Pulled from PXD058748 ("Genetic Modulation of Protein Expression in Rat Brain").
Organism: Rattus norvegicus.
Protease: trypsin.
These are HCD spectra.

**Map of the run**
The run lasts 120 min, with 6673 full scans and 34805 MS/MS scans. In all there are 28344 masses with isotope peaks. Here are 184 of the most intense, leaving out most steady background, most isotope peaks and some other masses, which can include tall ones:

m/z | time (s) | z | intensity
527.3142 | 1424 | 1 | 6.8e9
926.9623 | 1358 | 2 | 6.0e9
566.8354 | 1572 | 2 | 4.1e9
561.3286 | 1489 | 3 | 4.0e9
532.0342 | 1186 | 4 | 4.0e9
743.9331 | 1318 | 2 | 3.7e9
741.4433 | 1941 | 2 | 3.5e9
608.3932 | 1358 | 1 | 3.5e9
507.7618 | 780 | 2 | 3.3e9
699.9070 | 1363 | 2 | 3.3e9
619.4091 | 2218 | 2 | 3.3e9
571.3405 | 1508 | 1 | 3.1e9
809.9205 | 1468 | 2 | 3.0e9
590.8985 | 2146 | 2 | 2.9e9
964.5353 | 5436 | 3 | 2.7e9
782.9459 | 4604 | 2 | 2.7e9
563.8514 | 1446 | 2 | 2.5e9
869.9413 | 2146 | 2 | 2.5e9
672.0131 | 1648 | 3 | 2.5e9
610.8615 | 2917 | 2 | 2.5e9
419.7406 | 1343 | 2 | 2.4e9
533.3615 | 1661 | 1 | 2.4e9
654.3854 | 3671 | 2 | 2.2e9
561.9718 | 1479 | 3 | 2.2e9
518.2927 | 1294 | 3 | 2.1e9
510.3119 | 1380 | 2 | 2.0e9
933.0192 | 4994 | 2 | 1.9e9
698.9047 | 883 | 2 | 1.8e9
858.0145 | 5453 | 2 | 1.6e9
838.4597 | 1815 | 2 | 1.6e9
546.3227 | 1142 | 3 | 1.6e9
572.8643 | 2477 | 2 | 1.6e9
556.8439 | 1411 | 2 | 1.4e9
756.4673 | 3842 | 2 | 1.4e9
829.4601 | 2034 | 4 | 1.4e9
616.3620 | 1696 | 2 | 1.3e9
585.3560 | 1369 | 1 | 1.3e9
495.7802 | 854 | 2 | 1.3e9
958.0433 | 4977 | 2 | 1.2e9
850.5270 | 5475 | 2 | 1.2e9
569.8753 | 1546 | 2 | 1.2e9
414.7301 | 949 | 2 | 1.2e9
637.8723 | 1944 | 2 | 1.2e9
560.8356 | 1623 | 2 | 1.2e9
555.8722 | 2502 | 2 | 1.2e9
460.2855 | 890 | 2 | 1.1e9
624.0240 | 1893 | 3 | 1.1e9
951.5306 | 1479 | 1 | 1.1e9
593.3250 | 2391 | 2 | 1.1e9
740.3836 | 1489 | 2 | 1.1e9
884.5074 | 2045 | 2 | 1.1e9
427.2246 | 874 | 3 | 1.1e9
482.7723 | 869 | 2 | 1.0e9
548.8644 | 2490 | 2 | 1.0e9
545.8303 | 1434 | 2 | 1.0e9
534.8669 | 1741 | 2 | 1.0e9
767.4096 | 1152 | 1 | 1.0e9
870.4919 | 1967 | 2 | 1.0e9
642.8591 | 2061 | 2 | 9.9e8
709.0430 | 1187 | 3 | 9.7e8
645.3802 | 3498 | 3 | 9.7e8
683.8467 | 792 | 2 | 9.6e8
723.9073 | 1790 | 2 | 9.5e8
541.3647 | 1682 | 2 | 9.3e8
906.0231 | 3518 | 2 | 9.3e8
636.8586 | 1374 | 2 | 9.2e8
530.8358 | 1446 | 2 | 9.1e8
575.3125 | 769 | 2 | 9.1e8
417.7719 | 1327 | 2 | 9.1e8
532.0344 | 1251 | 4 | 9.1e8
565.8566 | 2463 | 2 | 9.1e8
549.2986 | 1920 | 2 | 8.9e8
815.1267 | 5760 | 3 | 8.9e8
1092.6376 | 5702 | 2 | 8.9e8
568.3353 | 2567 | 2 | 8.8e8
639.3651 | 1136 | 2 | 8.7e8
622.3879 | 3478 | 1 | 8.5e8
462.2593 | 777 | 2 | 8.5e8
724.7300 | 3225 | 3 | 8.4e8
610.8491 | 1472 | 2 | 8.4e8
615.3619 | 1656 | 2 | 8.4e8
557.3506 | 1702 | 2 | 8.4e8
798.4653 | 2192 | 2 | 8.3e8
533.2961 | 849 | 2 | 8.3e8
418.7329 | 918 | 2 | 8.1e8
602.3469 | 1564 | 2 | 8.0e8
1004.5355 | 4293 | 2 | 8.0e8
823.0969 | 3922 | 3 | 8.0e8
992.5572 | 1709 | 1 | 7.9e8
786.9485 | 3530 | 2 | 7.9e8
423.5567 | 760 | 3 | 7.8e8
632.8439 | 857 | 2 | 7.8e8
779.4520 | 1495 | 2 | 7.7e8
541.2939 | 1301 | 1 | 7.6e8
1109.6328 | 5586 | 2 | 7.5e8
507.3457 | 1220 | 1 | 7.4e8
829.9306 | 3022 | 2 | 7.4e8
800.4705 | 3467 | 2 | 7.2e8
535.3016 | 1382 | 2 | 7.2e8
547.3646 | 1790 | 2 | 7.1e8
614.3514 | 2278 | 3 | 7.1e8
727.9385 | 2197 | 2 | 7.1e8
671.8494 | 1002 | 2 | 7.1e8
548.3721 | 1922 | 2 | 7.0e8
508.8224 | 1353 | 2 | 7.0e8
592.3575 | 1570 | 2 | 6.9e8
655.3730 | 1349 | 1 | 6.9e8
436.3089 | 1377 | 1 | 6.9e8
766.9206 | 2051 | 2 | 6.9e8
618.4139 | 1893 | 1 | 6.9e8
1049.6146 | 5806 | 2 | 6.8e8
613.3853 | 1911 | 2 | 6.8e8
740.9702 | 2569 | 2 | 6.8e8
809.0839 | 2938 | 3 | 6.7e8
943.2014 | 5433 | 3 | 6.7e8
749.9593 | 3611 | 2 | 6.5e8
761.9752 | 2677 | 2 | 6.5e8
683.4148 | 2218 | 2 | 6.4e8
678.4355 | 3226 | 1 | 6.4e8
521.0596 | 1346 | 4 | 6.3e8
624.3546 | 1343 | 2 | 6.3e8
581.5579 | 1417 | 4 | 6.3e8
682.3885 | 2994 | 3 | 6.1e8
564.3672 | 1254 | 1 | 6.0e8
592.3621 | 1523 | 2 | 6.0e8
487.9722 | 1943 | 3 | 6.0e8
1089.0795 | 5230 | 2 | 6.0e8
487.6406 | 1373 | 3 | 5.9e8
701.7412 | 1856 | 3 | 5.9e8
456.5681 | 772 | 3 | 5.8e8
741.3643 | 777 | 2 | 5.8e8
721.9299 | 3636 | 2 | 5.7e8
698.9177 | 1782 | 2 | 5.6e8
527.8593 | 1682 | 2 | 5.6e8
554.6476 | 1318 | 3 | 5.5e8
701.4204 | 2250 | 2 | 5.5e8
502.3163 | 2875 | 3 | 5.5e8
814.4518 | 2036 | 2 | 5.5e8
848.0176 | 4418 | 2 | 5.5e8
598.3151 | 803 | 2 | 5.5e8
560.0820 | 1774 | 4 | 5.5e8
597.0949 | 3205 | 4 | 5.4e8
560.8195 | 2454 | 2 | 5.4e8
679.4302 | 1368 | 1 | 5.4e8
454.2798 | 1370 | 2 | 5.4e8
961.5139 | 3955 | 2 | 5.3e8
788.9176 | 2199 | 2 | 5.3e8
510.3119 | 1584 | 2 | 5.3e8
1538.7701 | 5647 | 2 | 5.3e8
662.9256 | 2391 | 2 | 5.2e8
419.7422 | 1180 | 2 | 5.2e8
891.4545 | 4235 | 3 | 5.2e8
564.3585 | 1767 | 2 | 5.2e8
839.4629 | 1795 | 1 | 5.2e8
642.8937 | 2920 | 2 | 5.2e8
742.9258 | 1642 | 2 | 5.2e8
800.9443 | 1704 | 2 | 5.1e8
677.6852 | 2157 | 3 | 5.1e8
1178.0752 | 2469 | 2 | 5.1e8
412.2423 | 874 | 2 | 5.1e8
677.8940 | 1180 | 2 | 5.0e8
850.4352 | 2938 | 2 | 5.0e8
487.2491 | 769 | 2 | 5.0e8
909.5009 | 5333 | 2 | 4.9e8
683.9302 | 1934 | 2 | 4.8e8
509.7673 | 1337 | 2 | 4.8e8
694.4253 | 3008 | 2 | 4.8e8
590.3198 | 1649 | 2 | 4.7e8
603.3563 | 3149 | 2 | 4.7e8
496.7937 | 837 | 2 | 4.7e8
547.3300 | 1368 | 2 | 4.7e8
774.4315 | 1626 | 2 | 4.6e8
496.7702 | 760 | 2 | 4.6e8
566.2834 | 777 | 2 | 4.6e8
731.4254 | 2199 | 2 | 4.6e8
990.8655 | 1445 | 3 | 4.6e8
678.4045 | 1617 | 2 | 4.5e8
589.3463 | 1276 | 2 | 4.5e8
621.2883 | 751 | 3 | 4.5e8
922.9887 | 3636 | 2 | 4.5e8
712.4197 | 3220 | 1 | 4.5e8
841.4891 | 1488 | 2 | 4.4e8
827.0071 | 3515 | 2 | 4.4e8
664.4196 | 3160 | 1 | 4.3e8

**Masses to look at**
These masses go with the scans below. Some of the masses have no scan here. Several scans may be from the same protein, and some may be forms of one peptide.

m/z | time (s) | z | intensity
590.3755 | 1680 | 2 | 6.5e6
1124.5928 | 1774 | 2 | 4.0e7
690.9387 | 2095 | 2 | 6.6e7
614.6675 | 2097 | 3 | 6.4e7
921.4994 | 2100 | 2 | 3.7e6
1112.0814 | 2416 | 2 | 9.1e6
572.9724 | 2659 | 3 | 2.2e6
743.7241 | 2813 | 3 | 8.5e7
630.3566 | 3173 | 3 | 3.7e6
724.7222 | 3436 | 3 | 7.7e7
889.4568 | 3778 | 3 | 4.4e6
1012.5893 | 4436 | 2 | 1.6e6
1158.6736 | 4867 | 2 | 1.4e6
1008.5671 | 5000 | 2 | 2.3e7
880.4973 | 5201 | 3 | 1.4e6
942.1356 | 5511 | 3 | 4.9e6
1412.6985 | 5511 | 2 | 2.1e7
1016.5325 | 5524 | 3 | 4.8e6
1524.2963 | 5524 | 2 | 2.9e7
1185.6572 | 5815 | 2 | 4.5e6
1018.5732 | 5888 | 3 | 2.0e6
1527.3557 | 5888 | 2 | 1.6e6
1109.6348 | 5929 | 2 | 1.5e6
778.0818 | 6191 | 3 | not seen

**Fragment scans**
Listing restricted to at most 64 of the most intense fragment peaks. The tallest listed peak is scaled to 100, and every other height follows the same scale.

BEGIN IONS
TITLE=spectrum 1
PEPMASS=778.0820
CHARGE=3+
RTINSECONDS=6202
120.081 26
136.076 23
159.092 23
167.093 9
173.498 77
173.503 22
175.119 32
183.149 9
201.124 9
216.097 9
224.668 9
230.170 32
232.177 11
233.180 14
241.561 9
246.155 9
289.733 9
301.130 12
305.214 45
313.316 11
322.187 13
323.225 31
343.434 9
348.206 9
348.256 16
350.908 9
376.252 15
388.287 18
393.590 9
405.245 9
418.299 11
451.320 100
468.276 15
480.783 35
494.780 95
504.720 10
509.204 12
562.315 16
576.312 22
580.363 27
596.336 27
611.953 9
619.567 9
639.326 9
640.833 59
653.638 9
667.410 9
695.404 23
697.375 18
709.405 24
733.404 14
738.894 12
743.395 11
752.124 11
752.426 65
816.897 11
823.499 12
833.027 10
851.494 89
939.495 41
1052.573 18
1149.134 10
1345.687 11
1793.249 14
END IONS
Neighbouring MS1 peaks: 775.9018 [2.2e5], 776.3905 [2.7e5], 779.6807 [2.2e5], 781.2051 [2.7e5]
Rank 1: (tmtpro)-YQVGVHYELTEEEK(tmtpro)
Assignment confidence: firm, 99%
From: Cytoplasmic dynein 1 heavy chain 1 (Dync1h1, P38650)
Ion assignments: 136.076 [Y immonium] | 301.130 [internal HY] | 305.214 [whole tag] | 451.320 [y1] | 468.276 [b1] | 494.780 [b6++] | 576.312 [b7++] | 580.363 [y2] | 596.336 [b2] | 640.833 [b8++] | 667.410 [a3] | 695.404 [b3] | 697.375 [b9++] | 709.405 [y3] | 738.894 [b10-H2O++] | 752.426 [b4] | 823.499 [a5] | 851.494 [b5] | 939.495 [y5] | 1052.573 [y6]

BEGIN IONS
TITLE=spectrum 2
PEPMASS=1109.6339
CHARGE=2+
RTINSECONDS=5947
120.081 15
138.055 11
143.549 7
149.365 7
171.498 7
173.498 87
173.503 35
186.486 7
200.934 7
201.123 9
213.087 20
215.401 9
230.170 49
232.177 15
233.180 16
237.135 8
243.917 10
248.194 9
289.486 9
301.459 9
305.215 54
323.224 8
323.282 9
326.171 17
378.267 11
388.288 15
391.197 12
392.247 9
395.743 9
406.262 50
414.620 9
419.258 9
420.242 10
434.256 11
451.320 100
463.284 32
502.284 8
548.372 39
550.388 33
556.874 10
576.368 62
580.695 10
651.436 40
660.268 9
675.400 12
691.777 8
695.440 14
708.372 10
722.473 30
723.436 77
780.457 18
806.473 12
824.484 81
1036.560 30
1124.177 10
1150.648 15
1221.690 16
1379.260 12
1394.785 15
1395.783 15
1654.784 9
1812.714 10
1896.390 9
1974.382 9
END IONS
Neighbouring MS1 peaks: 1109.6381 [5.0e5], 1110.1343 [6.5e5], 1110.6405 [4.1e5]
Rank 1: (tmtpro)-TGLFTPDLAFEATVK(tmtpro)
Assignment confidence: firm, 99%
From: Dynamin-1 (Dnm1, P21575)
Ion assignments: 120.081 [F immonium] | 201.123 [internal TV] | 213.087 [internal PD] | 305.215 [whole tag] | 326.171 [internal PDL] | 378.267 [a1] | 406.262 [b1] | 451.320 [y1] | 463.284 [b2] | 548.372 [a3] | 550.388 [y2] | 576.368 [b3] | 651.436 [y3] | 695.440 [a4] | 722.473 [y4] | 723.436 [b4] | 806.473 [b5-H2O] | 824.484 [b5] | 1036.560 [b7] | 1394.785 [y10] | 1395.783 [y10 isotope]

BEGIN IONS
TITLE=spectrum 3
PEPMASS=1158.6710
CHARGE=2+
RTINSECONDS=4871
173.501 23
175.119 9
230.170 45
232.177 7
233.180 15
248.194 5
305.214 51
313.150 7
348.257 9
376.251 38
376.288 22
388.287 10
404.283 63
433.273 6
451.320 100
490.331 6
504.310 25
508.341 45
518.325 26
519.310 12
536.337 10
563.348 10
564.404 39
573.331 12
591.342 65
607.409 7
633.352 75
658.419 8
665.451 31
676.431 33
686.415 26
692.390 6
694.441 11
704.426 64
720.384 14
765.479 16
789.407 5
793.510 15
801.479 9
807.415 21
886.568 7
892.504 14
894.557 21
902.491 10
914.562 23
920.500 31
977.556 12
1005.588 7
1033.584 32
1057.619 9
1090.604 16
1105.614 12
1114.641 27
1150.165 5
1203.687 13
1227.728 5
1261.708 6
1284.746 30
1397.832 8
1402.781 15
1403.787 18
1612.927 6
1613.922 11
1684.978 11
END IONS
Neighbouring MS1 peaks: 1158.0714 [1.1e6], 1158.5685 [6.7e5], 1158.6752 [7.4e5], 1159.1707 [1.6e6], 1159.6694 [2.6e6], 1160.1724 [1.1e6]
Rank 1: (tmtpro)-AQSLPLPSLAGPDASVGK(tmtpro)
Assignment confidence: firm, 99%
From: Spectrin beta chain (LOC314251, A6HCB4)
Ion assignments: 305.214 [whole tag] | 348.257 [a1] | 376.251 [b1] | 451.320 [y1] | 490.331 [y2-H2O] | 504.310 [b2] | 508.341 [y2] | 563.348 [a3] | 573.331 [b3-H2O] | 591.342 [b3] | 607.409 [y3] | 676.431 [y4-H2O] | 686.415 [b4-H2O] | 694.441 [y4] | 704.426 [b4] | 765.479 [y5] | 801.479 [b5] | 886.568 [a6] | 914.562 [b6] | 977.556 [y7] | 1105.614 [y9] | 1150.165 [precursor-NH3++] | 1402.781 [y12] | 1403.787 [y12 isotope] | 1612.927 [y14] | 1613.922 [y14 isotope]

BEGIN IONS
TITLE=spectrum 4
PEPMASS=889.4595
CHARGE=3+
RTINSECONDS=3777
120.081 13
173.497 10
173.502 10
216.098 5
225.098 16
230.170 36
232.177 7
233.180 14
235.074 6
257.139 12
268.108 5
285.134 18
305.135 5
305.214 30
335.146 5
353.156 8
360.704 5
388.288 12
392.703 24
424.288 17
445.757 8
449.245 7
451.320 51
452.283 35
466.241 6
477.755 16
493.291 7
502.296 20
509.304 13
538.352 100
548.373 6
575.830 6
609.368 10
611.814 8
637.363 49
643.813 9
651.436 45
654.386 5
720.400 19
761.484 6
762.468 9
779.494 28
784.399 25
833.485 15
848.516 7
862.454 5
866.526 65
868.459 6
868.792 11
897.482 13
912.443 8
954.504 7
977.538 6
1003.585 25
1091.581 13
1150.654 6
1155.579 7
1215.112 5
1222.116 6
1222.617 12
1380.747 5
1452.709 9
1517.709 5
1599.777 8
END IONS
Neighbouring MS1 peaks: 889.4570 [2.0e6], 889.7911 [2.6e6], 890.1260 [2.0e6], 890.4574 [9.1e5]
Rank 1: (tmtpro)-FGQM(ox)LGSNMTEFHSQISK(tmtpro)
Assignment confidence: firm, 99%
From: Cytoplasmic dynein 1 heavy chain 1 (Dync1h1, P38650)
Ion assignments: 120.081 [F immonium] | 216.098 [internal SQ] | 225.098 [internal HS] | 257.139 [internal FH-CO] | 285.134 [internal FH] | 305.214 [whole tag] | 335.146 [internal HSQ-H2O] | 353.156 [internal HSQ] | 424.288 [a1] | 451.320 [y1] | 452.283 [b1] | 466.241 [internal HSQI] | 493.291 [y6-H2O++] | 502.296 [y6++] | 509.304 [b2] | 538.352 [y2] | 575.830 [y7++] | 609.368 [a3] | 637.363 [b3] | 651.436 [y3] | 720.400 [b4-CH4SO] | 761.484 [y4-H2O] | 762.468 [y4-NH3] | 779.494 [y4] | 784.399 [b4] | 833.485 [b5-CH4SO] | 848.516 [y5-H2O] | 866.526 [y5] | 897.482 [b5] | 954.504 [b6] | 977.538 [b7-CH4SO] | 1003.585 [y6] | 1091.581 [b8-CH4SO] | 1150.654 [y7] | 1155.579 [b8] | 1222.617 [b9-CH4SO] | 1380.747 [y9] | 1452.709 [b11-CH4SO] | 1599.777 [b12-CH4SO]

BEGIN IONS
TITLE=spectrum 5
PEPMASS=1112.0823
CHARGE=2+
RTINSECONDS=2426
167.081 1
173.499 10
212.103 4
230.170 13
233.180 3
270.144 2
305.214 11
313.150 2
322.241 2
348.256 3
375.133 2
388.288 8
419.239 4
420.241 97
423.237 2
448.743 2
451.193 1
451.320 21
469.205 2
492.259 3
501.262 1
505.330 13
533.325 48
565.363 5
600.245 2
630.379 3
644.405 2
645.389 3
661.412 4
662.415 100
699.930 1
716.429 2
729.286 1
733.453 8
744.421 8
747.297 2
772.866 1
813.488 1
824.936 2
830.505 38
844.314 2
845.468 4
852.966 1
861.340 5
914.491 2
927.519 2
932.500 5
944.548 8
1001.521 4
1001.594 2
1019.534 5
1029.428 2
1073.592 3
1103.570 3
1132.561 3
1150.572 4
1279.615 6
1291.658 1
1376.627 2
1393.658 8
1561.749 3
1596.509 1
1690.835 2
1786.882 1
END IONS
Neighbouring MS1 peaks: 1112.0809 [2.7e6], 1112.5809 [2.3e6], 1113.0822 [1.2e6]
Rank 1: (tmtpro)-DIPNTSSMENPAPNK(tmtpro)
Assignment confidence: firm, 99%
From: Adhesion G protein-coupled receptor B3 (Adgrb3, D4A831)
Ion assignments: 212.103 [internal PN] | 305.214 [whole tag] | 313.150 [internal PNT] | 375.133 [internal MEN] | 420.241 [b1] | 451.320 [y1] | 505.330 [a2] | 533.325 [b2] | 565.363 [y2] | 630.379 [b3] | 644.405 [y3-H2O] | 645.389 [y3-NH3] | 662.415 [y3] | 716.429 [y4-NH3] | 733.453 [y4] | 744.421 [b4] | 830.505 [y5] | 845.468 [b5] | 914.491 [b6-H2O] | 927.519 [y6-NH3] | 932.500 [b6] | 944.548 [y6] | 1001.521 [b7-H2O] | 1019.534 [b7] | 1073.592 [y7] | 1103.570 [precursor-NH3++] | 1132.561 [b8-H2O] | 1150.572 [b8] | 1279.615 [b9] | 1291.658 [y9] | 1376.627 [b10-NH3] | 1393.658 [b10] | 1561.749 [b12] | 1690.835 [y13] | 1786.882 [y14-NH3]

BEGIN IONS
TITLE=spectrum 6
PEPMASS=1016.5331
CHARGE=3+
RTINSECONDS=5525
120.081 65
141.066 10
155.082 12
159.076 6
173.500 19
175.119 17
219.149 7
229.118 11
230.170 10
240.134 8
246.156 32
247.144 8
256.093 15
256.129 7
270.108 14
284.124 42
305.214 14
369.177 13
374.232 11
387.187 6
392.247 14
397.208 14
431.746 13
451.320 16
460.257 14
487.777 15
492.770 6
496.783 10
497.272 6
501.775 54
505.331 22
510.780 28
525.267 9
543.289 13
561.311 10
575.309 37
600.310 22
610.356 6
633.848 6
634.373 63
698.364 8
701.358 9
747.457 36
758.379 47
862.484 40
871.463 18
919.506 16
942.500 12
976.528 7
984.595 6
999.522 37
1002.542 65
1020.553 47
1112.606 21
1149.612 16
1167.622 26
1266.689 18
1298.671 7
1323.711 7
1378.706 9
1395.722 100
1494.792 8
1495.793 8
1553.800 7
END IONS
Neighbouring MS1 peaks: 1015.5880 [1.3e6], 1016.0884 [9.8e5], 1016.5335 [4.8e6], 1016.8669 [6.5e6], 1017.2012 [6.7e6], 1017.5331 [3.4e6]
Rank 1: (tmtpro)-SIELDGTFVGTEVPGELGALGTGPAEAR
Assignment confidence: firm, 99%
From: Sodium/calcium exchanger 2 (Slc8a2, P48768)
Ion assignments: 120.081 [F immonium] | 141.066 [internal GT-H2O] | 155.082 [internal PG] | 159.076 [internal GT] | 175.119 [y1] | 219.149 [internal FV-CO] | 229.118 [internal LD] | 246.156 [y2] | 247.144 [internal FV] | 256.129 [internal TGP] | 284.124 [internal PGE] | 305.214 [whole tag] | 369.177 [internal PAEA] | 387.187 [internal LDGT] | 392.247 [b1] | 397.208 [internal PGEL] | 505.331 [b2] | 525.267 [internal PGELGA] | 543.289 [y5] | 600.310 [y6] | 634.373 [b3] | 698.364 [y15++] | 701.358 [y7] | 747.457 [b4] | 758.379 [y8] | 862.484 [b5] | 871.463 [y9] | 919.506 [b6] | 942.500 [y10] | 999.522 [y11] | 1002.542 [b7-H2O] | 1020.553 [b7] | 1112.606 [y12] | 1149.612 [b8-H2O] | 1167.622 [b8] | 1266.689 [b9] | 1298.671 [y14] | 1323.711 [b10] | 1378.706 [y15-NH3] | 1395.722 [y15] | 1494.792 [y16] | 1495.793 [y16 isotope] | 1553.800 [b12]

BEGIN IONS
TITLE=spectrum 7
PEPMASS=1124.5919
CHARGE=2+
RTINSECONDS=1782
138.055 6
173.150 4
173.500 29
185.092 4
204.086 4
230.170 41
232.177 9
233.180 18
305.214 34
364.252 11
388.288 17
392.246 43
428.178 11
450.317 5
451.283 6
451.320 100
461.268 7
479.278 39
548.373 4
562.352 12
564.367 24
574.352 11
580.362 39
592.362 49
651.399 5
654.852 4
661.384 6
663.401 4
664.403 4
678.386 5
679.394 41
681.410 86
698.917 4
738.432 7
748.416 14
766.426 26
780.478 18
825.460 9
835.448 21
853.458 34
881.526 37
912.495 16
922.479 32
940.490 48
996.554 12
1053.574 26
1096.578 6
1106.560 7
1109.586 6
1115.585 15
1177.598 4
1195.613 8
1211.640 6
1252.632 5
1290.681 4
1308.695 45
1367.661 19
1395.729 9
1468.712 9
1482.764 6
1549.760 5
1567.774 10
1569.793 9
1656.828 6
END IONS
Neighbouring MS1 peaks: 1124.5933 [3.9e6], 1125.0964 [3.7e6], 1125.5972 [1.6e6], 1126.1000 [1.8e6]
Rank 1: (tmtpro)-SSLSSSSPSAGDTVTEK(tmtpro)
Assignment confidence: firm, 99%
From: Leucine-rich PPR motif-containing protein, mitochondrial (Lrpprc, Q5SGE0)
Ion assignments: 185.092 [internal SP] | 305.214 [whole tag] | 364.252 [a1] | 392.246 [b1] | 428.178 [internal PSAGD] | 451.283 [a2] | 451.320 [y1] | 461.268 [b2-H2O] | 479.278 [b2] | 562.352 [y2-H2O] | 564.367 [a3] | 574.352 [b3-H2O] | 580.362 [y2] | 592.362 [b3] | 651.399 [a4] | 654.852 [y10++] | 661.384 [b4-H2O] | 663.401 [y3-H2O] | 679.394 [b4] | 681.410 [y3] | 738.432 [a5] | 748.416 [b5-H2O] | 766.426 [b5] | 780.478 [y4] | 825.460 [a6] | 835.448 [b6-H2O] | 853.458 [b6] | 881.526 [y5] | 912.495 [a7] | 922.479 [b7-H2O] | 940.490 [b7] | 996.554 [y6] | 1053.574 [y7] | 1106.560 [b9-H2O] | 1115.585 [precursor-H2O++] | 1177.598 [b10-H2O] | 1195.613 [b10] | 1211.640 [y9] | 1252.632 [b11] | 1290.681 [y10-H2O] | 1308.695 [y10] | 1367.661 [b12] | 1395.729 [y11] | 1468.712 [b13] | 1482.764 [y12] | 1549.760 [b14-H2O] | 1567.774 [b14] | 1569.793 [y13] | 1656.828 [y14]

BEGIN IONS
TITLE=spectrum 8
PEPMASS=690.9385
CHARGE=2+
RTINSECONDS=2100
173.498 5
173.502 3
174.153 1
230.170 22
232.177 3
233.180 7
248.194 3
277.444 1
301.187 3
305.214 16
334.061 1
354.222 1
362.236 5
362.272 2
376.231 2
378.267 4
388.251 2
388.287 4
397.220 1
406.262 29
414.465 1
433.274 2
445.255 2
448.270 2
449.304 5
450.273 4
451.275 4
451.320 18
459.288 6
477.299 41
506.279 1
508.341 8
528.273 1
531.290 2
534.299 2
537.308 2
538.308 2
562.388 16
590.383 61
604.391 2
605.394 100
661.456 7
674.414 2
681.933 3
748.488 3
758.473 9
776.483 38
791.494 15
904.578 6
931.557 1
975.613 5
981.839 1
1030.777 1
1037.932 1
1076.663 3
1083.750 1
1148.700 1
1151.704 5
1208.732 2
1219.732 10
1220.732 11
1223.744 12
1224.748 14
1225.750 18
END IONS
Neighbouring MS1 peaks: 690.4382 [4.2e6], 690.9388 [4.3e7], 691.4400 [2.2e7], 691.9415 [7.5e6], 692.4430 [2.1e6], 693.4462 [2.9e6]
Rank 1: (tmtpro)-TALVSPGK(tmtpro)
Assignment confidence: firm, 99%
From: G protein-regulated inducer of neurite outgrowth 1 (Gprin1, A0A8I6AJM0)
Ion assignments: 305.214 [whole tag] | 378.267 [a1] | 406.262 [b1] | 449.304 [a2] | 451.320 [y1] | 459.288 [b2-H2O] | 477.299 [b2] | 508.341 [y2] | 562.388 [a3] | 590.383 [b3] | 605.394 [y3] | 674.414 [y4-H2O] | 681.933 [precursor-H2O++] | 748.488 [a5] | 758.473 [b5-H2O] | 776.483 [b5] | 791.494 [y5] | 904.578 [y6] | 975.613 [y7]

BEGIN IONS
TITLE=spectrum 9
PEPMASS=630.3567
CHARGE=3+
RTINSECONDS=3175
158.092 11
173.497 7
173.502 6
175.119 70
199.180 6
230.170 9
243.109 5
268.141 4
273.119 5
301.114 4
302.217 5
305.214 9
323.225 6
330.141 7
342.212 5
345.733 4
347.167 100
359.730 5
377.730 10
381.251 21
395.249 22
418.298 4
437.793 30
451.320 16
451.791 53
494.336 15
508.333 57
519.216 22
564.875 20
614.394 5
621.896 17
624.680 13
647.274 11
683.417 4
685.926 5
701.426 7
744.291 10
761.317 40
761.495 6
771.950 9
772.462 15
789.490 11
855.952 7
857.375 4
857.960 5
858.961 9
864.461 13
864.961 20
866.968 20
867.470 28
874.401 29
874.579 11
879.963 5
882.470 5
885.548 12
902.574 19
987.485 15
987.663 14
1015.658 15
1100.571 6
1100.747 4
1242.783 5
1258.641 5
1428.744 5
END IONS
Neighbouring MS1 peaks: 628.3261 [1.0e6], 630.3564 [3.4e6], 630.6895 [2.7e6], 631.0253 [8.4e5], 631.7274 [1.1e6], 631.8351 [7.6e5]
Rank 1: (tmtpro)-RGISALLLNQGDGDR
Assignment confidence: firm, 99%
From: Sodium/calcium exchanger 2 (Slc8a2, P48768)
Ion assignments: 158.092 [y1-NH3] | 175.119 [y1] | 243.109 [internal NQ] | 273.119 [y2-NH3] | 301.114 [internal QGD] | 305.214 [whole tag] | 330.141 [y3-NH3] | 347.167 [y3] | 359.730 [b4++] | 395.249 [b5++] | 451.791 [b6++] | 508.333 [b7++] | 519.216 [y5] | 564.875 [b8++] | 614.394 [b3-NH3] | 621.896 [b9++] | 624.680 [precursor-NH3+++] | 647.274 [y6] | 685.926 [b10++] | 701.426 [b4-NH3] | 744.291 [y7-NH3] | 761.317 [y7] | 761.495 [a5] | 771.950 [b12++] | 772.462 [b5-NH3] | 789.490 [b5] | 857.375 [y8-NH3] | 874.401 [y8] | 874.579 [a6] | 885.548 [b6-NH3] | 902.574 [b6] | 987.485 [y9] | 987.663 [a7] | 1015.658 [b7] | 1100.571 [y10] | 1242.783 [b9] | 1258.641 [y12] | 1428.744 [y14]

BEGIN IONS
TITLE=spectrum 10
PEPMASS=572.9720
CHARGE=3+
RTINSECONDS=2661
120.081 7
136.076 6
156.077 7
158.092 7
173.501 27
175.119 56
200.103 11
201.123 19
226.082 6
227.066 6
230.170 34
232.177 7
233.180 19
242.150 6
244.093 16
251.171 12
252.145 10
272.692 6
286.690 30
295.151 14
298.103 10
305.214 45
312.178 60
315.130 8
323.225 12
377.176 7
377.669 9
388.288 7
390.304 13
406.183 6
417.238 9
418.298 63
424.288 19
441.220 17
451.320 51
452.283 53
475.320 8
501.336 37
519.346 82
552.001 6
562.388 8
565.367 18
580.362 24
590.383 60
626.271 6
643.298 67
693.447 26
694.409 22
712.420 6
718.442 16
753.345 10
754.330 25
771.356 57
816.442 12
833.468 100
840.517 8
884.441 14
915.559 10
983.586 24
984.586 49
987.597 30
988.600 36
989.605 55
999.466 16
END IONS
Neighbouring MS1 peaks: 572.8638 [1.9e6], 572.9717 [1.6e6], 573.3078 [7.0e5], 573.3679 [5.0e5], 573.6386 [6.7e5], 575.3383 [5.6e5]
Rank 1: (tmtpro)-LTAQDIQAMEHR
Assignment confidence: firm, 99%
From: Peroxisome assembly protein 12 (Pex12, O88177)
Ion assignments: 158.092 [y1-NH3] | 175.119 [y1] | 200.103 [internal AQ] | 242.150 [internal IQ] | 244.093 [internal QD] | 295.151 [y2-NH3] | 305.214 [whole tag] | 312.178 [y2] | 315.130 [internal AQD] | 377.176 [y6-H2O++] | 377.669 [y6-NH3++] | 390.304 [a1] | 418.298 [b1] | 441.220 [y3] | 501.336 [b2-H2O] | 519.346 [b2] | 562.388 [a3] | 590.383 [b3] | 626.271 [y5-NH3] | 643.298 [y5] | 718.442 [b4] | 753.345 [y6-H2O] | 754.330 [y6-NH3] | 771.356 [y6] | 816.442 [b5-NH3] | 833.468 [b5] | 884.441 [y7] | 999.466 [y8]

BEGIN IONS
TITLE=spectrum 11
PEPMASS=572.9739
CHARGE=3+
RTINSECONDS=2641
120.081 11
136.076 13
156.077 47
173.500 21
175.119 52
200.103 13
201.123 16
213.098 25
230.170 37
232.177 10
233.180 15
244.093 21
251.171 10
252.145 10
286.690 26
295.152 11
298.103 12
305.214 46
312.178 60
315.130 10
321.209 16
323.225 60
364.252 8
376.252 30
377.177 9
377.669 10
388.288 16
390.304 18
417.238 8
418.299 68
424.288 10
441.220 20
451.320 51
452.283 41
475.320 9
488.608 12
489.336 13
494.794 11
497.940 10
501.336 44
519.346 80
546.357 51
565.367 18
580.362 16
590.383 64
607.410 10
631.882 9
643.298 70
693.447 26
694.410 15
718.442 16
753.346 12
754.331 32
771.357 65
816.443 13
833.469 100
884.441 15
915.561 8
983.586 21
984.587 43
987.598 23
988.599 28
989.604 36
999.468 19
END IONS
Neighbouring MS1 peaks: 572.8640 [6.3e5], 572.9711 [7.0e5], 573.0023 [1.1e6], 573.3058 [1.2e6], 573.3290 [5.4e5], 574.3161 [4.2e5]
Same precursor as scan 10 and at about the same time. The peaks in common include that scan's b5, y1, y2, y3, y5, y6, y7 and y8.
Rank 1: (tmtpro)-LTAQDIQAMEHR
Assignment confidence: firm, 99%
From: Peroxisome assembly protein 12 (Pex12, O88177)
Ion assignments: 175.119 [y1] | 200.103 [internal AQ] | 244.093 [internal QD] | 295.152 [y2-NH3] | 305.214 [whole tag] | 312.178 [y2] | 315.130 [internal AQD] | 377.177 [y6-H2O++] | 377.669 [y6-NH3++] | 390.304 [a1] | 418.299 [b1] | 441.220 [y3] | 501.336 [b2-H2O] | 519.346 [b2] | 590.383 [b3] | 643.298 [y5] | 718.442 [b4] | 753.346 [y6-H2O] | 754.331 [y6-NH3] | 771.357 [y6] | 816.443 [b5-NH3] | 833.469 [b5] | 884.441 [y7] | 999.468 [y8]

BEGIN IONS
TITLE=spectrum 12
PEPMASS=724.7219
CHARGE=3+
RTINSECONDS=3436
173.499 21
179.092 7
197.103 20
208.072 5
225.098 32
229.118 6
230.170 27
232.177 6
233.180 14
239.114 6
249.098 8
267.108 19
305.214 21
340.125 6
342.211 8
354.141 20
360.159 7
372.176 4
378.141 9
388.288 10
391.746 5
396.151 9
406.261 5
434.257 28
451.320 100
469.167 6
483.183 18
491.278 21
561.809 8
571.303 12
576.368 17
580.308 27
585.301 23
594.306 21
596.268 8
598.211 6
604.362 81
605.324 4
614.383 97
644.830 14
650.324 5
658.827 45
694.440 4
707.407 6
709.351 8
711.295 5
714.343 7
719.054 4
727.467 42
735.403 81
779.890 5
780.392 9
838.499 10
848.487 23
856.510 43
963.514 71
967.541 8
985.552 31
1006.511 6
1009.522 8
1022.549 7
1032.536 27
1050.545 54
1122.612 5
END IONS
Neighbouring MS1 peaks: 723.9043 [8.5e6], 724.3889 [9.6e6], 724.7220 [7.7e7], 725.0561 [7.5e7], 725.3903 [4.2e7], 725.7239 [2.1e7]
Rank 1: (tmtpro)-EGLMLDSHEELYK(tmtpro)
Assignment confidence: firm, 99%
From: Cytoplasmic dynein 1 heavy chain 1 (Dync1h1, P38650)
Ion assignments: 197.103 [internal SH-CO] | 225.098 [internal SH] | 229.118 [internal LD] | 239.114 [internal HE-CO] | 249.098 [internal HE-H2O] | 267.108 [internal HE] | 305.214 [whole tag] | 340.125 [internal DSH] | 354.141 [internal SHE] | 360.159 [internal MLD] | 372.176 [internal EEL] | 378.141 [internal HEE-H2O] | 396.151 [internal HEE] | 406.261 [a1] | 434.257 [b1] | 451.320 [y1] | 469.167 [internal DSHE] | 483.183 [internal SHEE] | 491.278 [b2] | 561.809 [y6++] | 576.368 [a3] | 580.308 [y12+++] | 585.301 [b8-H2O++] | 594.306 [b8++] | 604.362 [b3] | 605.324 [y7++] | 614.383 [y2] | 658.827 [b9++] | 707.407 [a4] | 714.343 [b10-H2O++] | 727.467 [y3] | 735.403 [b4] | 779.890 [b11++] | 780.392 [b11++ isotope] | 838.499 [y4-H2O] | 848.487 [b5] | 856.510 [y4] | 963.514 [b6] | 967.541 [y5-H2O] | 985.552 [y5] | 1022.549 [a7] | 1032.536 [b7-H2O] | 1050.545 [b7] | 1122.612 [y6]

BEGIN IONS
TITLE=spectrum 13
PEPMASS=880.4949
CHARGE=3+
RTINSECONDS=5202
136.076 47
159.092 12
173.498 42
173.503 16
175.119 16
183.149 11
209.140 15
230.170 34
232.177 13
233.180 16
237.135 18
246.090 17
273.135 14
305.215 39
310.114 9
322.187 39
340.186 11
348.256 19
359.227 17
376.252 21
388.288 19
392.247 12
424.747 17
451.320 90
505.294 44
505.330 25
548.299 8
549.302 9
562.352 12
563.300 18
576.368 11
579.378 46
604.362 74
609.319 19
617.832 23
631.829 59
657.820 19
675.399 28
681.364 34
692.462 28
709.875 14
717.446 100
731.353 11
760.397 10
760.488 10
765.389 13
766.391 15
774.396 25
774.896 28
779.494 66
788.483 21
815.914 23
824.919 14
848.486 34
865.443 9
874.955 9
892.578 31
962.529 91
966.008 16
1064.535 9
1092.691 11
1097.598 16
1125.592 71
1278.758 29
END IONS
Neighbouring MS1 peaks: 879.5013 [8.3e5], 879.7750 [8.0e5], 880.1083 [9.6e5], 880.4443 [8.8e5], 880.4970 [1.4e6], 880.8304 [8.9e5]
Rank 1: (tmtpro)-AEVIMNYHVGETVLSLQK(tmtpro)
Assignment confidence: firm, 99%
From: Splicing factor 3B subunit 3 (Sf3b3, E9PT66)
Ion assignments: 136.076 [Y immonium] | 209.140 [internal HV-CO] | 237.135 [internal HV] | 246.090 [internal MN] | 305.215 [whole tag] | 348.256 [a1] | 376.252 [b1] | 451.320 [y1] | 505.294 [b2] | 562.352 [y2-NH3] | 576.368 [a3] | 579.378 [y2] | 604.362 [b3] | 631.829 [b8++] | 681.364 [b9++] | 692.462 [y3] | 709.875 [b10++] | 717.446 [b4] | 765.389 [b11-H2O++] | 774.396 [b11++] | 774.896 [b11++ isotope] | 779.494 [y4] | 815.914 [b12-H2O++] | 824.919 [b12++] | 848.486 [b5] | 865.443 [b13-H2O++] | 892.578 [y5] | 962.529 [b6] | 1092.691 [y7] | 1097.598 [a7] | 1125.592 [b7] | 1278.758 [y9]

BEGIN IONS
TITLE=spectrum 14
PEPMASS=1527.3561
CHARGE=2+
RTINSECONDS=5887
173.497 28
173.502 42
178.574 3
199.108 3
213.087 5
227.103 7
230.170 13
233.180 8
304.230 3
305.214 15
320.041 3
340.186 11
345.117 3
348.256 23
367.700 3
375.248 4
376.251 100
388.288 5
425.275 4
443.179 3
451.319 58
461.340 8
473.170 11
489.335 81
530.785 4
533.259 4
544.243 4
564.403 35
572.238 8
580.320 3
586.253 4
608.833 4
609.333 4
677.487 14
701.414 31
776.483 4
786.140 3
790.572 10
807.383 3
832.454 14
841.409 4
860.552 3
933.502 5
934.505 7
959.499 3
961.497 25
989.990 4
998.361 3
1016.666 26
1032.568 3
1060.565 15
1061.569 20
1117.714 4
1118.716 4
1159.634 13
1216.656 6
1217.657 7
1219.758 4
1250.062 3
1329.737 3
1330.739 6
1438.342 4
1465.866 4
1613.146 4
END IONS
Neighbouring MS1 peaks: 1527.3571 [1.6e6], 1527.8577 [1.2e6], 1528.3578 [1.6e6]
Rank 1: (tmtpro)-ALPDMEVVGLNFSSATTPELLLK(tmtpro)
Assignment confidence: firm, 99%
From: Cytoplasmic dynein 1 heavy chain 1 (Dync1h1, P38650)
Ion assignments: 199.108 [internal TP] | 213.087 [internal PD] | 227.103 [internal PE] | 305.214 [whole tag] | 340.186 [internal PEL] | 348.256 [a1] | 376.251 [b1] | 451.319 [y1] | 461.340 [a2] | 473.170 [internal PDME] | 489.335 [b2] | 564.403 [y2] | 572.238 [internal PDMEV] | 677.487 [y3] | 701.414 [b4] | 790.572 [y4] | 832.454 [b5] | 933.502 [a6] | 961.497 [b6] | 1016.666 [y6] | 1032.568 [a7] | 1060.565 [b7] | 1117.714 [y7] | 1118.716 [y7 isotope] | 1159.634 [b8] | 1216.656 [b9] | 1217.657 [b9 isotope] | 1329.737 [b10] | 1330.739 [y22-H2O++]

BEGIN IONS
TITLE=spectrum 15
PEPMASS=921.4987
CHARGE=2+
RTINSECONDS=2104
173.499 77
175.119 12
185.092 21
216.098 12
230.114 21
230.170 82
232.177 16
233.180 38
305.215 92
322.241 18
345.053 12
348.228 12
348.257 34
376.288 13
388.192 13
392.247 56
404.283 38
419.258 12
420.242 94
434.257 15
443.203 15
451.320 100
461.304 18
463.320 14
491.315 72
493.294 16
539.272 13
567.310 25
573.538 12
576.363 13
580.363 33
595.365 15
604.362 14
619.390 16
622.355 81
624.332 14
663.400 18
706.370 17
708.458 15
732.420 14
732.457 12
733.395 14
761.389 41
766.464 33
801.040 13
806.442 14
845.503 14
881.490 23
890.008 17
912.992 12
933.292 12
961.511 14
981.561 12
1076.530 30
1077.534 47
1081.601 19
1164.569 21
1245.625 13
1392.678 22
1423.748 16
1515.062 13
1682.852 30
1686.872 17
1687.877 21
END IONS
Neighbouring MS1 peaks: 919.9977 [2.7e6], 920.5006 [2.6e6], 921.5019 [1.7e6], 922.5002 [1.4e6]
Rank 1: (tmtpro)-DFGHTVDSVEK(tmtpro)
Assignment confidence: firm, 99%
From: Spectrin beta chain (LOC314251, A6HCB4)
Ion assignments: 305.215 [whole tag] | 392.247 [a1] | 420.242 [b1] | 443.203 [internal FGHT] | 451.320 [y1] | 567.310 [b2] | 580.363 [y2] | 624.332 [b3] | 733.395 [a4] | 761.389 [b4] | 766.464 [y4] | 881.490 [y5] | 912.992 [precursor-NH3++] | 961.511 [b6] | 1076.530 [b7] | 1081.601 [y7]

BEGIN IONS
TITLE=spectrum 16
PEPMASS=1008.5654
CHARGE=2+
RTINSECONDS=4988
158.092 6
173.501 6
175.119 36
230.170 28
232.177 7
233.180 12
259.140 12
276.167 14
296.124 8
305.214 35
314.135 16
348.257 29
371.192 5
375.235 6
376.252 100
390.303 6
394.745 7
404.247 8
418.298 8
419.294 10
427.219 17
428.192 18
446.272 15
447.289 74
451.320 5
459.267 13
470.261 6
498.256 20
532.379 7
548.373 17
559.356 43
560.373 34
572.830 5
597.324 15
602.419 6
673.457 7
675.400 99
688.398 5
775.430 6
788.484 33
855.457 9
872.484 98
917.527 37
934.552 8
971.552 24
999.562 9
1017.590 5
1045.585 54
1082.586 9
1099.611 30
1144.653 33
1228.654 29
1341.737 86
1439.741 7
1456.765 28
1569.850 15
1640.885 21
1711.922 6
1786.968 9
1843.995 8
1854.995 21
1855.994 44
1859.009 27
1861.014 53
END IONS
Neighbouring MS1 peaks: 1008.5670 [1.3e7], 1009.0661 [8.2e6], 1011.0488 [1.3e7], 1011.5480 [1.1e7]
Rank 1: (tmtpro)-AALDLEQVPSELAVTR
Assignment confidence: firm, 99%
From: Leucine-rich PPR motif-containing protein, mitochondrial (Lrpprc, Q5SGE0)
Ion assignments: 158.092 [y1-NH3] | 175.119 [y1] | 259.140 [y2-NH3] | 276.167 [y2] | 296.124 [internal PSE-H2O] | 305.214 [whole tag] | 314.135 [internal PSE] | 348.257 [a1] | 371.192 [internal LEQ] | 375.235 [y3] | 376.252 [b1] | 419.294 [a2] | 427.219 [internal PSEL] | 446.272 [y4] | 447.289 [b2] | 470.261 [internal LEQV] | 498.256 [internal PSELA] | 532.379 [a3] | 559.356 [y5] | 560.373 [b3] | 597.324 [internal PSELAV] | 675.400 [b4] | 688.398 [y6] | 775.430 [y7] | 788.484 [b5] | 855.457 [y8-NH3] | 872.484 [y8] | 917.527 [b6] | 971.552 [y9] | 999.562 [precursor-H2O++] | 1017.590 [a7] | 1045.585 [b7] | 1082.586 [y10-NH3] | 1099.611 [y10] | 1144.653 [b8] | 1228.654 [y11] | 1341.737 [y12] | 1456.765 [y13] | 1569.850 [y14] | 1640.885 [y15]

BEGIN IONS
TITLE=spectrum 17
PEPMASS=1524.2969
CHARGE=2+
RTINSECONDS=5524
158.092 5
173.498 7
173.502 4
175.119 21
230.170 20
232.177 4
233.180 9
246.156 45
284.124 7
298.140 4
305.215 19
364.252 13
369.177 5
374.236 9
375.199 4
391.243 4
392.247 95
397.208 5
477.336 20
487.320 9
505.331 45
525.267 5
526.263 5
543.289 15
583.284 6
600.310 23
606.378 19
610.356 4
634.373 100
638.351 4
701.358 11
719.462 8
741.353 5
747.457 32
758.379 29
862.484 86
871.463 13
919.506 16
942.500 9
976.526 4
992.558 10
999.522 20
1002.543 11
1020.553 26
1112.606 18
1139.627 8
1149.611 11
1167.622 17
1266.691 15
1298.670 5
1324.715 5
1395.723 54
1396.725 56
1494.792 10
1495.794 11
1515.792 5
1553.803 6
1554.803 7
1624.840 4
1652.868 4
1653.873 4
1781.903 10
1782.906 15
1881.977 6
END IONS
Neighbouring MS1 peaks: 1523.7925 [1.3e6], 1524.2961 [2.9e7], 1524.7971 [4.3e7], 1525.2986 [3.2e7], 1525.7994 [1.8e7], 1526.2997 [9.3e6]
Same neutral mass as scan 6, in a different charge state and at about the same time. The peaks in common include scan 6's y8, y9, y10, y11, y12, y14, y15 and y16.
Rank 1: (tmtpro)-SIELDGTFVGTEVPGELGALGTGPAEAR
Assignment confidence: firm, 99%
From: Sodium/calcium exchanger 2 (Slc8a2, P48768)
Ion assignments: 158.092 [y1-NH3] | 175.119 [y1] | 246.156 [y2] | 284.124 [internal PGE] | 298.140 [internal PAE] | 305.215 [whole tag] | 364.252 [a1] | 369.177 [internal PAEA] | 375.199 [y3] | 392.247 [b1] | 397.208 [internal PGEL] | 477.336 [a2] | 487.320 [b2-H2O] | 505.331 [b2] | 525.267 [internal PGELGA] | 526.263 [y5-NH3] | 543.289 [y5] | 583.284 [y6-NH3] | 600.310 [y6] | 606.378 [a3] | 634.373 [b3] | 701.358 [y7] | 719.462 [a4] | 741.353 [y8-NH3] | 747.457 [b4] | 758.379 [y8] | 862.484 [b5] | 871.463 [y9] | 919.506 [b6] | 942.500 [y10] | 992.558 [a7] | 999.522 [y11] | 1002.543 [b7-H2O] | 1020.553 [b7] | 1112.606 [y12] | 1139.627 [a8] | 1149.611 [b8-H2O] | 1167.622 [b8] | 1266.691 [b9] | 1298.670 [y14] | 1395.723 [y15] | 1396.725 [y15 isotope] | 1494.792 [y16] | 1495.794 [y16 isotope] | 1515.792 [precursor-NH3++] | 1553.803 [b12] | 1554.803 [b12 isotope] | 1652.868 [b13] | 1653.873 [b13 isotope] | 1781.903 [y19] | 1782.906 [y19 isotope]

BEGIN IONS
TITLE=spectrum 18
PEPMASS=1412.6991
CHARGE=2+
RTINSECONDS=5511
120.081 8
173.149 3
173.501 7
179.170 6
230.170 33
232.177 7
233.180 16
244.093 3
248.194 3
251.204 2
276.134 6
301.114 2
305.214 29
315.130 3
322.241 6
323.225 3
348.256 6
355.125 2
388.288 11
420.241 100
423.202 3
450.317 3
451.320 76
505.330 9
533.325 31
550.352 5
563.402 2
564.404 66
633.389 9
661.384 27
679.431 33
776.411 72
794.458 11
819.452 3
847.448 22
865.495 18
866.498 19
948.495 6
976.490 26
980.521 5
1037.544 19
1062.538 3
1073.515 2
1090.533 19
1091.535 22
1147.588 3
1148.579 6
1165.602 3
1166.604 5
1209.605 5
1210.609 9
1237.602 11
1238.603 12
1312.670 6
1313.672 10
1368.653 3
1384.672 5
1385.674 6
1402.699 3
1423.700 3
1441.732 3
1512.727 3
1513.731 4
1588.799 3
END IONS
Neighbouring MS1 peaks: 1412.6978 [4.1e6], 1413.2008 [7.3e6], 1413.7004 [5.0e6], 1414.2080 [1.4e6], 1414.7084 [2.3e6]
Rank 1: (tmtpro)-DLQDAENFFQFQGDADDLK(tmtpro)
Assignment confidence: firm, 99%
From: Spectrin beta chain (LOC314251, A6HCB4)
Ion assignments: 120.081 [F immonium] | 244.093 [internal QD] | 276.134 [internal FQ] | 301.114 [internal QGD] | 305.214 [whole tag] | 315.130 [internal QDA] | 420.241 [b1] | 423.202 [internal FFQ] | 451.320 [y1] | 505.330 [a2] | 533.325 [b2] | 564.404 [y2] | 633.389 [a3] | 661.384 [b3] | 679.431 [y3] | 776.411 [b4] | 794.458 [y4] | 819.452 [a5] | 847.448 [b5] | 865.495 [y5] | 866.498 [y5 isotope] | 948.495 [a6] | 976.490 [b6] | 980.521 [y6] | 1037.544 [y7] | 1062.538 [a7] | 1073.515 [b7-NH3] | 1090.533 [b7] | 1091.535 [b7 isotope] | 1147.588 [y8-H2O] | 1148.579 [y8-NH3] | 1165.602 [y8] | 1209.605 [a8] | 1237.602 [b8] | 1238.603 [b8 isotope] | 1312.670 [y9] | 1384.672 [b9] | 1385.674 [b9 isotope] | 1423.700 [y10-NH3] | 1512.727 [b10] | 1513.731 [b10 isotope]

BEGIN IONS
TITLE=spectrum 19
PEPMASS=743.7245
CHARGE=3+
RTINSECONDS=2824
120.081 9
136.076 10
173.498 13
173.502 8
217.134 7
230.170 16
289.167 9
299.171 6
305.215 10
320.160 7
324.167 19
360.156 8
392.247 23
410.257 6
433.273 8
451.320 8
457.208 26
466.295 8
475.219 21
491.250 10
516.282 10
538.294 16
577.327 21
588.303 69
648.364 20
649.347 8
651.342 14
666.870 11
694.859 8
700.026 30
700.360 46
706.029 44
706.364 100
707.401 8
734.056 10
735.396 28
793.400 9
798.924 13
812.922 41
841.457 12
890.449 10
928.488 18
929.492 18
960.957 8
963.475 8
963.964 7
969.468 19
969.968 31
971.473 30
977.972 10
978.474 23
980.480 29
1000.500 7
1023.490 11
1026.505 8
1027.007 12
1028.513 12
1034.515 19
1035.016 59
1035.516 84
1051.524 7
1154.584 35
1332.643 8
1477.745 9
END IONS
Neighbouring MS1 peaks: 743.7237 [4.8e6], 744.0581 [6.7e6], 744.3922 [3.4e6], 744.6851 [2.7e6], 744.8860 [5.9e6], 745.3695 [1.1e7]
Rank 1: (tmtpro)-SGQASPSRPESPRPPFDL
Assignment confidence: firm, 99%
From: Dynamin-1 (Dnm1, P21575)
Ion assignments: 120.081 [F immonium] | 305.215 [whole tag] | 360.156 [internal PFD] | 392.247 [b1] | 457.208 [internal PPFD] | 491.250 [y4] | 538.294 [b8++] | 577.327 [b3] | 588.303 [y5] | 648.364 [b4] | 651.342 [b10++] | 694.859 [b11++] | 707.401 [a5] | 735.396 [b5] | 812.922 [b13-NH3++] | 841.457 [y7] | 928.488 [y8] | 929.492 [y8 isotope] | 1154.584 [y10] | 1477.745 [y13-NH3]

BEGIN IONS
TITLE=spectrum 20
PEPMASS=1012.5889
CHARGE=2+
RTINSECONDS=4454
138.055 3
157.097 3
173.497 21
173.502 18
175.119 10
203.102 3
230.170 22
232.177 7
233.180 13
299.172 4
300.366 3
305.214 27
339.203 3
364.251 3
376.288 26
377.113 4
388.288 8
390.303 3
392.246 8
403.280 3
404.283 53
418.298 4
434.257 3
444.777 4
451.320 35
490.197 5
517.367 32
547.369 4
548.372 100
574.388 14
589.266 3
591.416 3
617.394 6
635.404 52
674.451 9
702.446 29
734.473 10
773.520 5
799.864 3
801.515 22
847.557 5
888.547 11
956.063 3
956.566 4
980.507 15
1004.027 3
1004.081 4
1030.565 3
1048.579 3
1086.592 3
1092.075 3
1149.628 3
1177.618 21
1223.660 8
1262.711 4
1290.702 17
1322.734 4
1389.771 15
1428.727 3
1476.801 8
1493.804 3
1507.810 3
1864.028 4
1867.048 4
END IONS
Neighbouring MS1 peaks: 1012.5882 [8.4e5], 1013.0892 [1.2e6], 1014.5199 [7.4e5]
Rank 1: (tmtpro)-VLGQVSC(cam)ELVSPK(tmtpro)
Assignment confidence: firm, 99%
From: Exosome complex component RRP45 (Exosc9, Q4QR75)
Ion assignments: 299.172 [internal LGQ] | 305.214 [whole tag] | 376.288 [a1] | 377.113 [internal SC(cam)E] | 404.283 [b1] | 451.320 [y1] | 490.197 [internal SC(cam)EL] | 517.367 [b2] | 548.372 [y2] | 574.388 [b3] | 617.394 [y3-H2O] | 635.404 [y3] | 674.451 [a4] | 702.446 [b4] | 734.473 [y4] | 773.520 [a5] | 801.515 [b5] | 847.557 [y5] | 888.547 [b6] | 1004.081 [precursor-NH3++] | 1030.565 [b7-H2O] | 1048.579 [b7] | 1149.628 [a8] | 1177.618 [b8] | 1223.660 [y8] | 1262.711 [a9] | 1290.702 [b9] | 1322.734 [y9] | 1389.771 [b10] | 1476.801 [b11] | 1507.810 [y11]

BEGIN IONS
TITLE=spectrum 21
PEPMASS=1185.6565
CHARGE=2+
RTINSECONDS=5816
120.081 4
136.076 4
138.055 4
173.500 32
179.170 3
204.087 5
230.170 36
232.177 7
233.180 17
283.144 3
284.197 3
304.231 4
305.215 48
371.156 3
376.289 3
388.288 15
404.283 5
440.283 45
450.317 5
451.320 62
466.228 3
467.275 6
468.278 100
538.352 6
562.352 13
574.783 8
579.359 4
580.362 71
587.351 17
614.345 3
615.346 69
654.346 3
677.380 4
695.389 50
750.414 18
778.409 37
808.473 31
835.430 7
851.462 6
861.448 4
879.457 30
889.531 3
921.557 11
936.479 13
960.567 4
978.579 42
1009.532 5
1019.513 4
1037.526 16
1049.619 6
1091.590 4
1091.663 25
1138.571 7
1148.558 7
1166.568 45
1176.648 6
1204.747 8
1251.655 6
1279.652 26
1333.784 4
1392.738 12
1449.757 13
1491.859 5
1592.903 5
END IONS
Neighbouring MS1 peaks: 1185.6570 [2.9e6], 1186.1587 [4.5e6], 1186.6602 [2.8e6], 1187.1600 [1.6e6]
Rank 1: (tmtpro)-YFYTGTEILGLIDEK(tmtpro)
Assignment confidence: firm, 99%
From: Spectrin beta chain (LOC314251, A6HCB4)
Ion assignments: 120.081 [F immonium] | 136.076 [Y immonium] | 284.197 [internal ILG] | 305.215 [whole tag] | 440.283 [a1] | 451.320 [y1] | 468.278 [b1] | 562.352 [y2-H2O] | 580.362 [y2] | 587.351 [a2] | 615.346 [b2] | 677.380 [y3-H2O] | 695.389 [y3] | 750.414 [a3] | 778.409 [b3] | 808.473 [y4] | 851.462 [a4] | 861.448 [b4-H2O] | 879.457 [b4] | 921.557 [y5] | 936.479 [b5] | 960.567 [y6-H2O] | 978.579 [y6] | 1009.532 [a6] | 1019.513 [b6-H2O] | 1037.526 [b6] | 1091.663 [y7] | 1138.571 [a7] | 1148.558 [b7-H2O] | 1166.568 [b7] | 1176.648 [precursor-H2O++] | 1204.747 [y8] | 1251.655 [a8] | 1279.652 [b8] | 1333.784 [y9] | 1392.738 [b9] | 1449.757 [b10] | 1491.859 [y11] | 1592.903 [y12]

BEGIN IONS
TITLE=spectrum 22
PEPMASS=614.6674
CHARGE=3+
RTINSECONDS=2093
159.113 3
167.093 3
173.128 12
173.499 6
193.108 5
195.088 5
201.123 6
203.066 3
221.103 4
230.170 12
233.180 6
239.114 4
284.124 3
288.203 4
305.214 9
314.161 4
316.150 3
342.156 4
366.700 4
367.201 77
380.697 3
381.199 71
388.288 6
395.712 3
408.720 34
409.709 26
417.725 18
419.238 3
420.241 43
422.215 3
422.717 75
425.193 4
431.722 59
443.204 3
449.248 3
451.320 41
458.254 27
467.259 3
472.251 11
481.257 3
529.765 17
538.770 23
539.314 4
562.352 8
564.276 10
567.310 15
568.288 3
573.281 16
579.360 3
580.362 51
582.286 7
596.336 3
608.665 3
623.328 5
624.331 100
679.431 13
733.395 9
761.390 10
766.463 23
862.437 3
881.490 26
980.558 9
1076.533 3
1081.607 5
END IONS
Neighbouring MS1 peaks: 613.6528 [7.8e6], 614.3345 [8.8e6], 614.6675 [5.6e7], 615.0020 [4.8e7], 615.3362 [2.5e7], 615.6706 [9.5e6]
The same neutral mass as scan 15, at another charge and at about the same time. The peaks in common include scan 15's b3, b4, b7, y1, y2, y4, y5 and y7.
Rank 1: (tmtpro)-DFGHTVDSVEK(tmtpro)
Assignment confidence: firm, 99%
From: Spectrin beta chain (LOC314251, A6HCB4)
Ion assignments: 167.093 [internal GH-CO] | 173.128 [internal TV-CO] | 195.088 [internal GH] | 201.123 [internal TV] | 203.066 [internal DS] | 221.103 [internal HT-H2O] | 239.114 [internal HT] | 305.214 [whole tag] | 316.150 [internal TVD] | 342.156 [internal FGH] | 381.199 [b4++] | 420.241 [b1] | 422.717 [b5-H2O++] | 431.722 [b5++] | 443.204 [internal FGHT] | 451.320 [y1] | 472.251 [b6-H2O++] | 481.257 [b6++] | 529.765 [b7-H2O++] | 538.770 [b7++] | 539.314 [a2] | 562.352 [y2-H2O] | 567.310 [b2] | 573.281 [b8-H2O++] | 580.362 [y2] | 582.286 [b8++] | 596.336 [a3] | 608.665 [precursor-H2O+++] | 624.331 [b3] | 679.431 [y3] | 733.395 [a4] | 761.390 [b4] | 766.463 [y4] | 862.437 [b5] | 881.490 [y5] | 980.558 [y6] | 1076.533 [b7] | 1081.607 [y7]

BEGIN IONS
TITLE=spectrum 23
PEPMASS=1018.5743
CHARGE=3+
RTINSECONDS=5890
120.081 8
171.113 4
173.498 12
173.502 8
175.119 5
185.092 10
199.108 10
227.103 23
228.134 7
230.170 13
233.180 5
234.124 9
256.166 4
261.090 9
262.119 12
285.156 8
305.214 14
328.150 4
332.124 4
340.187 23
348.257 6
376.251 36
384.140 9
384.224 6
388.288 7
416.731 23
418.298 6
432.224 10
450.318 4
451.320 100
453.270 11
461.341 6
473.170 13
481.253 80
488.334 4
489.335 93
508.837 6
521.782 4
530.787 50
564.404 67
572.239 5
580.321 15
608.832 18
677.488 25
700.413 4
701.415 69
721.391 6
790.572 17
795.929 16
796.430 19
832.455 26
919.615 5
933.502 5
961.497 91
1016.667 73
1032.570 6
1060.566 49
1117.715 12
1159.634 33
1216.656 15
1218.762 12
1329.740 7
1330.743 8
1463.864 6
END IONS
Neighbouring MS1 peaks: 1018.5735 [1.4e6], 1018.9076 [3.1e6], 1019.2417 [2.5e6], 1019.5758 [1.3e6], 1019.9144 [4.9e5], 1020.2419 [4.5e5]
Same neutral mass as scan 14, in a different charge state and at about the same time. Shared peaks include that scan's b9, b10, y1, y2, y3, y4, y6 and y7.
Rank 1: (tmtpro)-ALPDMEVVGLNFSSATTPELLLK(tmtpro)
Assignment confidence: firm, 99%
From: Cytoplasmic dynein 1 heavy chain 1 (Dync1h1, P38650)
Ion assignments: 120.081 [F immonium] | 171.113 [internal GL] | 199.108 [internal TP] | 227.103 [internal PE] | 228.134 [internal LN] | 234.124 [internal NF-CO] | 256.166 [internal VVG] | 261.090 [internal ME] | 262.119 [internal NF] | 285.156 [internal GLN] | 305.214 [whole tag] | 328.150 [internal TPE] | 340.187 [internal PEL] | 348.257 [a1] | 376.251 [b1] | 384.224 [internal VGLN] | 432.224 [internal GLNF] | 451.320 [y1] | 453.270 [internal PELL] | 461.341 [a2] | 473.170 [internal PDME] | 489.335 [b2] | 508.837 [y6++] | 564.404 [y2] | 572.239 [internal PDMEV] | 677.488 [y3] | 701.415 [b4] | 790.572 [y4] | 832.455 [b5] | 919.615 [y5] | 933.502 [a6] | 961.497 [b6] | 1016.667 [y6] | 1032.570 [a7] | 1060.566 [b7] | 1117.715 [y7] | 1159.634 [b8] | 1216.656 [b9] | 1218.762 [y8] | 1329.740 [b10] | 1330.743 [b10 isotope] | 1463.864 [y11]

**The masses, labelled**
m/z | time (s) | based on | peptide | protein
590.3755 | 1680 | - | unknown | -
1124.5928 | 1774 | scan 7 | (tmtpro)-SSLSSSSPSAGDTVTEK(tmtpro) | Lrpprc
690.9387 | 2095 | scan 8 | (tmtpro)-TALVSPGK(tmtpro) | Gprin1
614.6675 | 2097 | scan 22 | (tmtpro)-DFGHTVDSVEK(tmtpro) | Spectrin beta chain (A6HCB4)
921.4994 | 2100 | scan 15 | (tmtpro)-DFGHTVDSVEK(tmtpro) | Spectrin beta chain (A6HCB4)
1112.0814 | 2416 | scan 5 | (tmtpro)-DIPNTSSMENPAPNK(tmtpro) | Adgrb3
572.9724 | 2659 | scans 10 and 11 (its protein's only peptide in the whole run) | (tmtpro)-LTAQDIQAMEHR | Pex12 (rests on one peptide)
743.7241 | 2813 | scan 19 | (tmtpro)-SGQASPSRPESPRPPFDL | Dnm1
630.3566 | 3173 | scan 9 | (tmtpro)-RGISALLLNQGDGDR | Slc8a2
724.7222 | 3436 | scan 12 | (tmtpro)-EGLMLDSHEELYK(tmtpro) | Dync1h1
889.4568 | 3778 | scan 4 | (tmtpro)-FGQM(ox)LGSNMTEFHSQISK(tmtpro) | Dync1h1
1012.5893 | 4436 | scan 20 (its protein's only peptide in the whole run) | (tmtpro)-VLGQVSC(cam)ELVSPK(tmtpro) | Exosc9 (rests on one peptide)
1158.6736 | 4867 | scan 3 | (tmtpro)-AQSLPLPSLAGPDASVGK(tmtpro) | Spectrin beta chain (A6HCB4)
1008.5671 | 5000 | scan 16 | (tmtpro)-AALDLEQVPSELAVTR | Lrpprc
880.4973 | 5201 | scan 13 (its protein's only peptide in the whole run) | (tmtpro)-AEVIMNYHVGETVLSLQK(tmtpro) | Sf3b3 (rests on one peptide)
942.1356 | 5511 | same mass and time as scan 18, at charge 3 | (tmtpro)-DLQDAENFFQFQGDADDLK(tmtpro) | Spectrin beta chain (A6HCB4)
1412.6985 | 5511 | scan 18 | (tmtpro)-DLQDAENFFQFQGDADDLK(tmtpro) | Spectrin beta chain (A6HCB4)
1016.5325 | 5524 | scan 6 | (tmtpro)-SIELDGTFVGTEVPGELGALGTGPAEAR | Slc8a2
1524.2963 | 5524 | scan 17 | (tmtpro)-SIELDGTFVGTEVPGELGALGTGPAEAR | Slc8a2
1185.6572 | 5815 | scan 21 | (tmtpro)-YFYTGTEILGLIDEK(tmtpro) | Spectrin beta chain (A6HCB4)
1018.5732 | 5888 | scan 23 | (tmtpro)-ALPDMEVVGLNFSSATTPELLLK(tmtpro) | Dync1h1
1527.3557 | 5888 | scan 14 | (tmtpro)-ALPDMEVVGLNFSSATTPELLLK(tmtpro) | Dync1h1
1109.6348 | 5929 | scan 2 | (tmtpro)-TGLFTPDLAFEATVK(tmtpro) | Dnm1
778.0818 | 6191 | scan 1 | (tmtpro)-YQVGVHYELTEEEK(tmtpro) | Dync1h1

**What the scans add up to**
- Scans 1, 4, 12, 14 and 23: 4 peptides of Cytoplasmic dynein 1 heavy chain 1 (Dync1h1, P38650). These scans cover residues 1002-1015, 1129-1146, 2609-2631 and 3038-3050 of its 4644 residues.
- Scans 2 and 19: 2 peptides of Dynamin-1 (Dnm1, P21575). These scans cover residues 400-414 and 847-864 of its 864 residues.
- Scans 3, 15, 18, 21 and 22: 4 peptides of Spectrin beta chain (LOC314251, A6HCB4). These scans cover residues 738-756, 1812-1826, 2046-2056 and 2316-2333 of its 2347 residues.
- Scans 6, 9 and 17: 2 peptides of Sodium/calcium exchanger 2 (Slc8a2, P48768). These scans cover residues 279-306 and 619-633 of its 921 residues.
- Scans 7 and 16: 2 peptides of Leucine-rich PPR motif-containing protein, mitochondrial (Lrpprc, Q5SGE0). These scans cover residues 1020-1036 and 1128-1143 of its 1392 residues.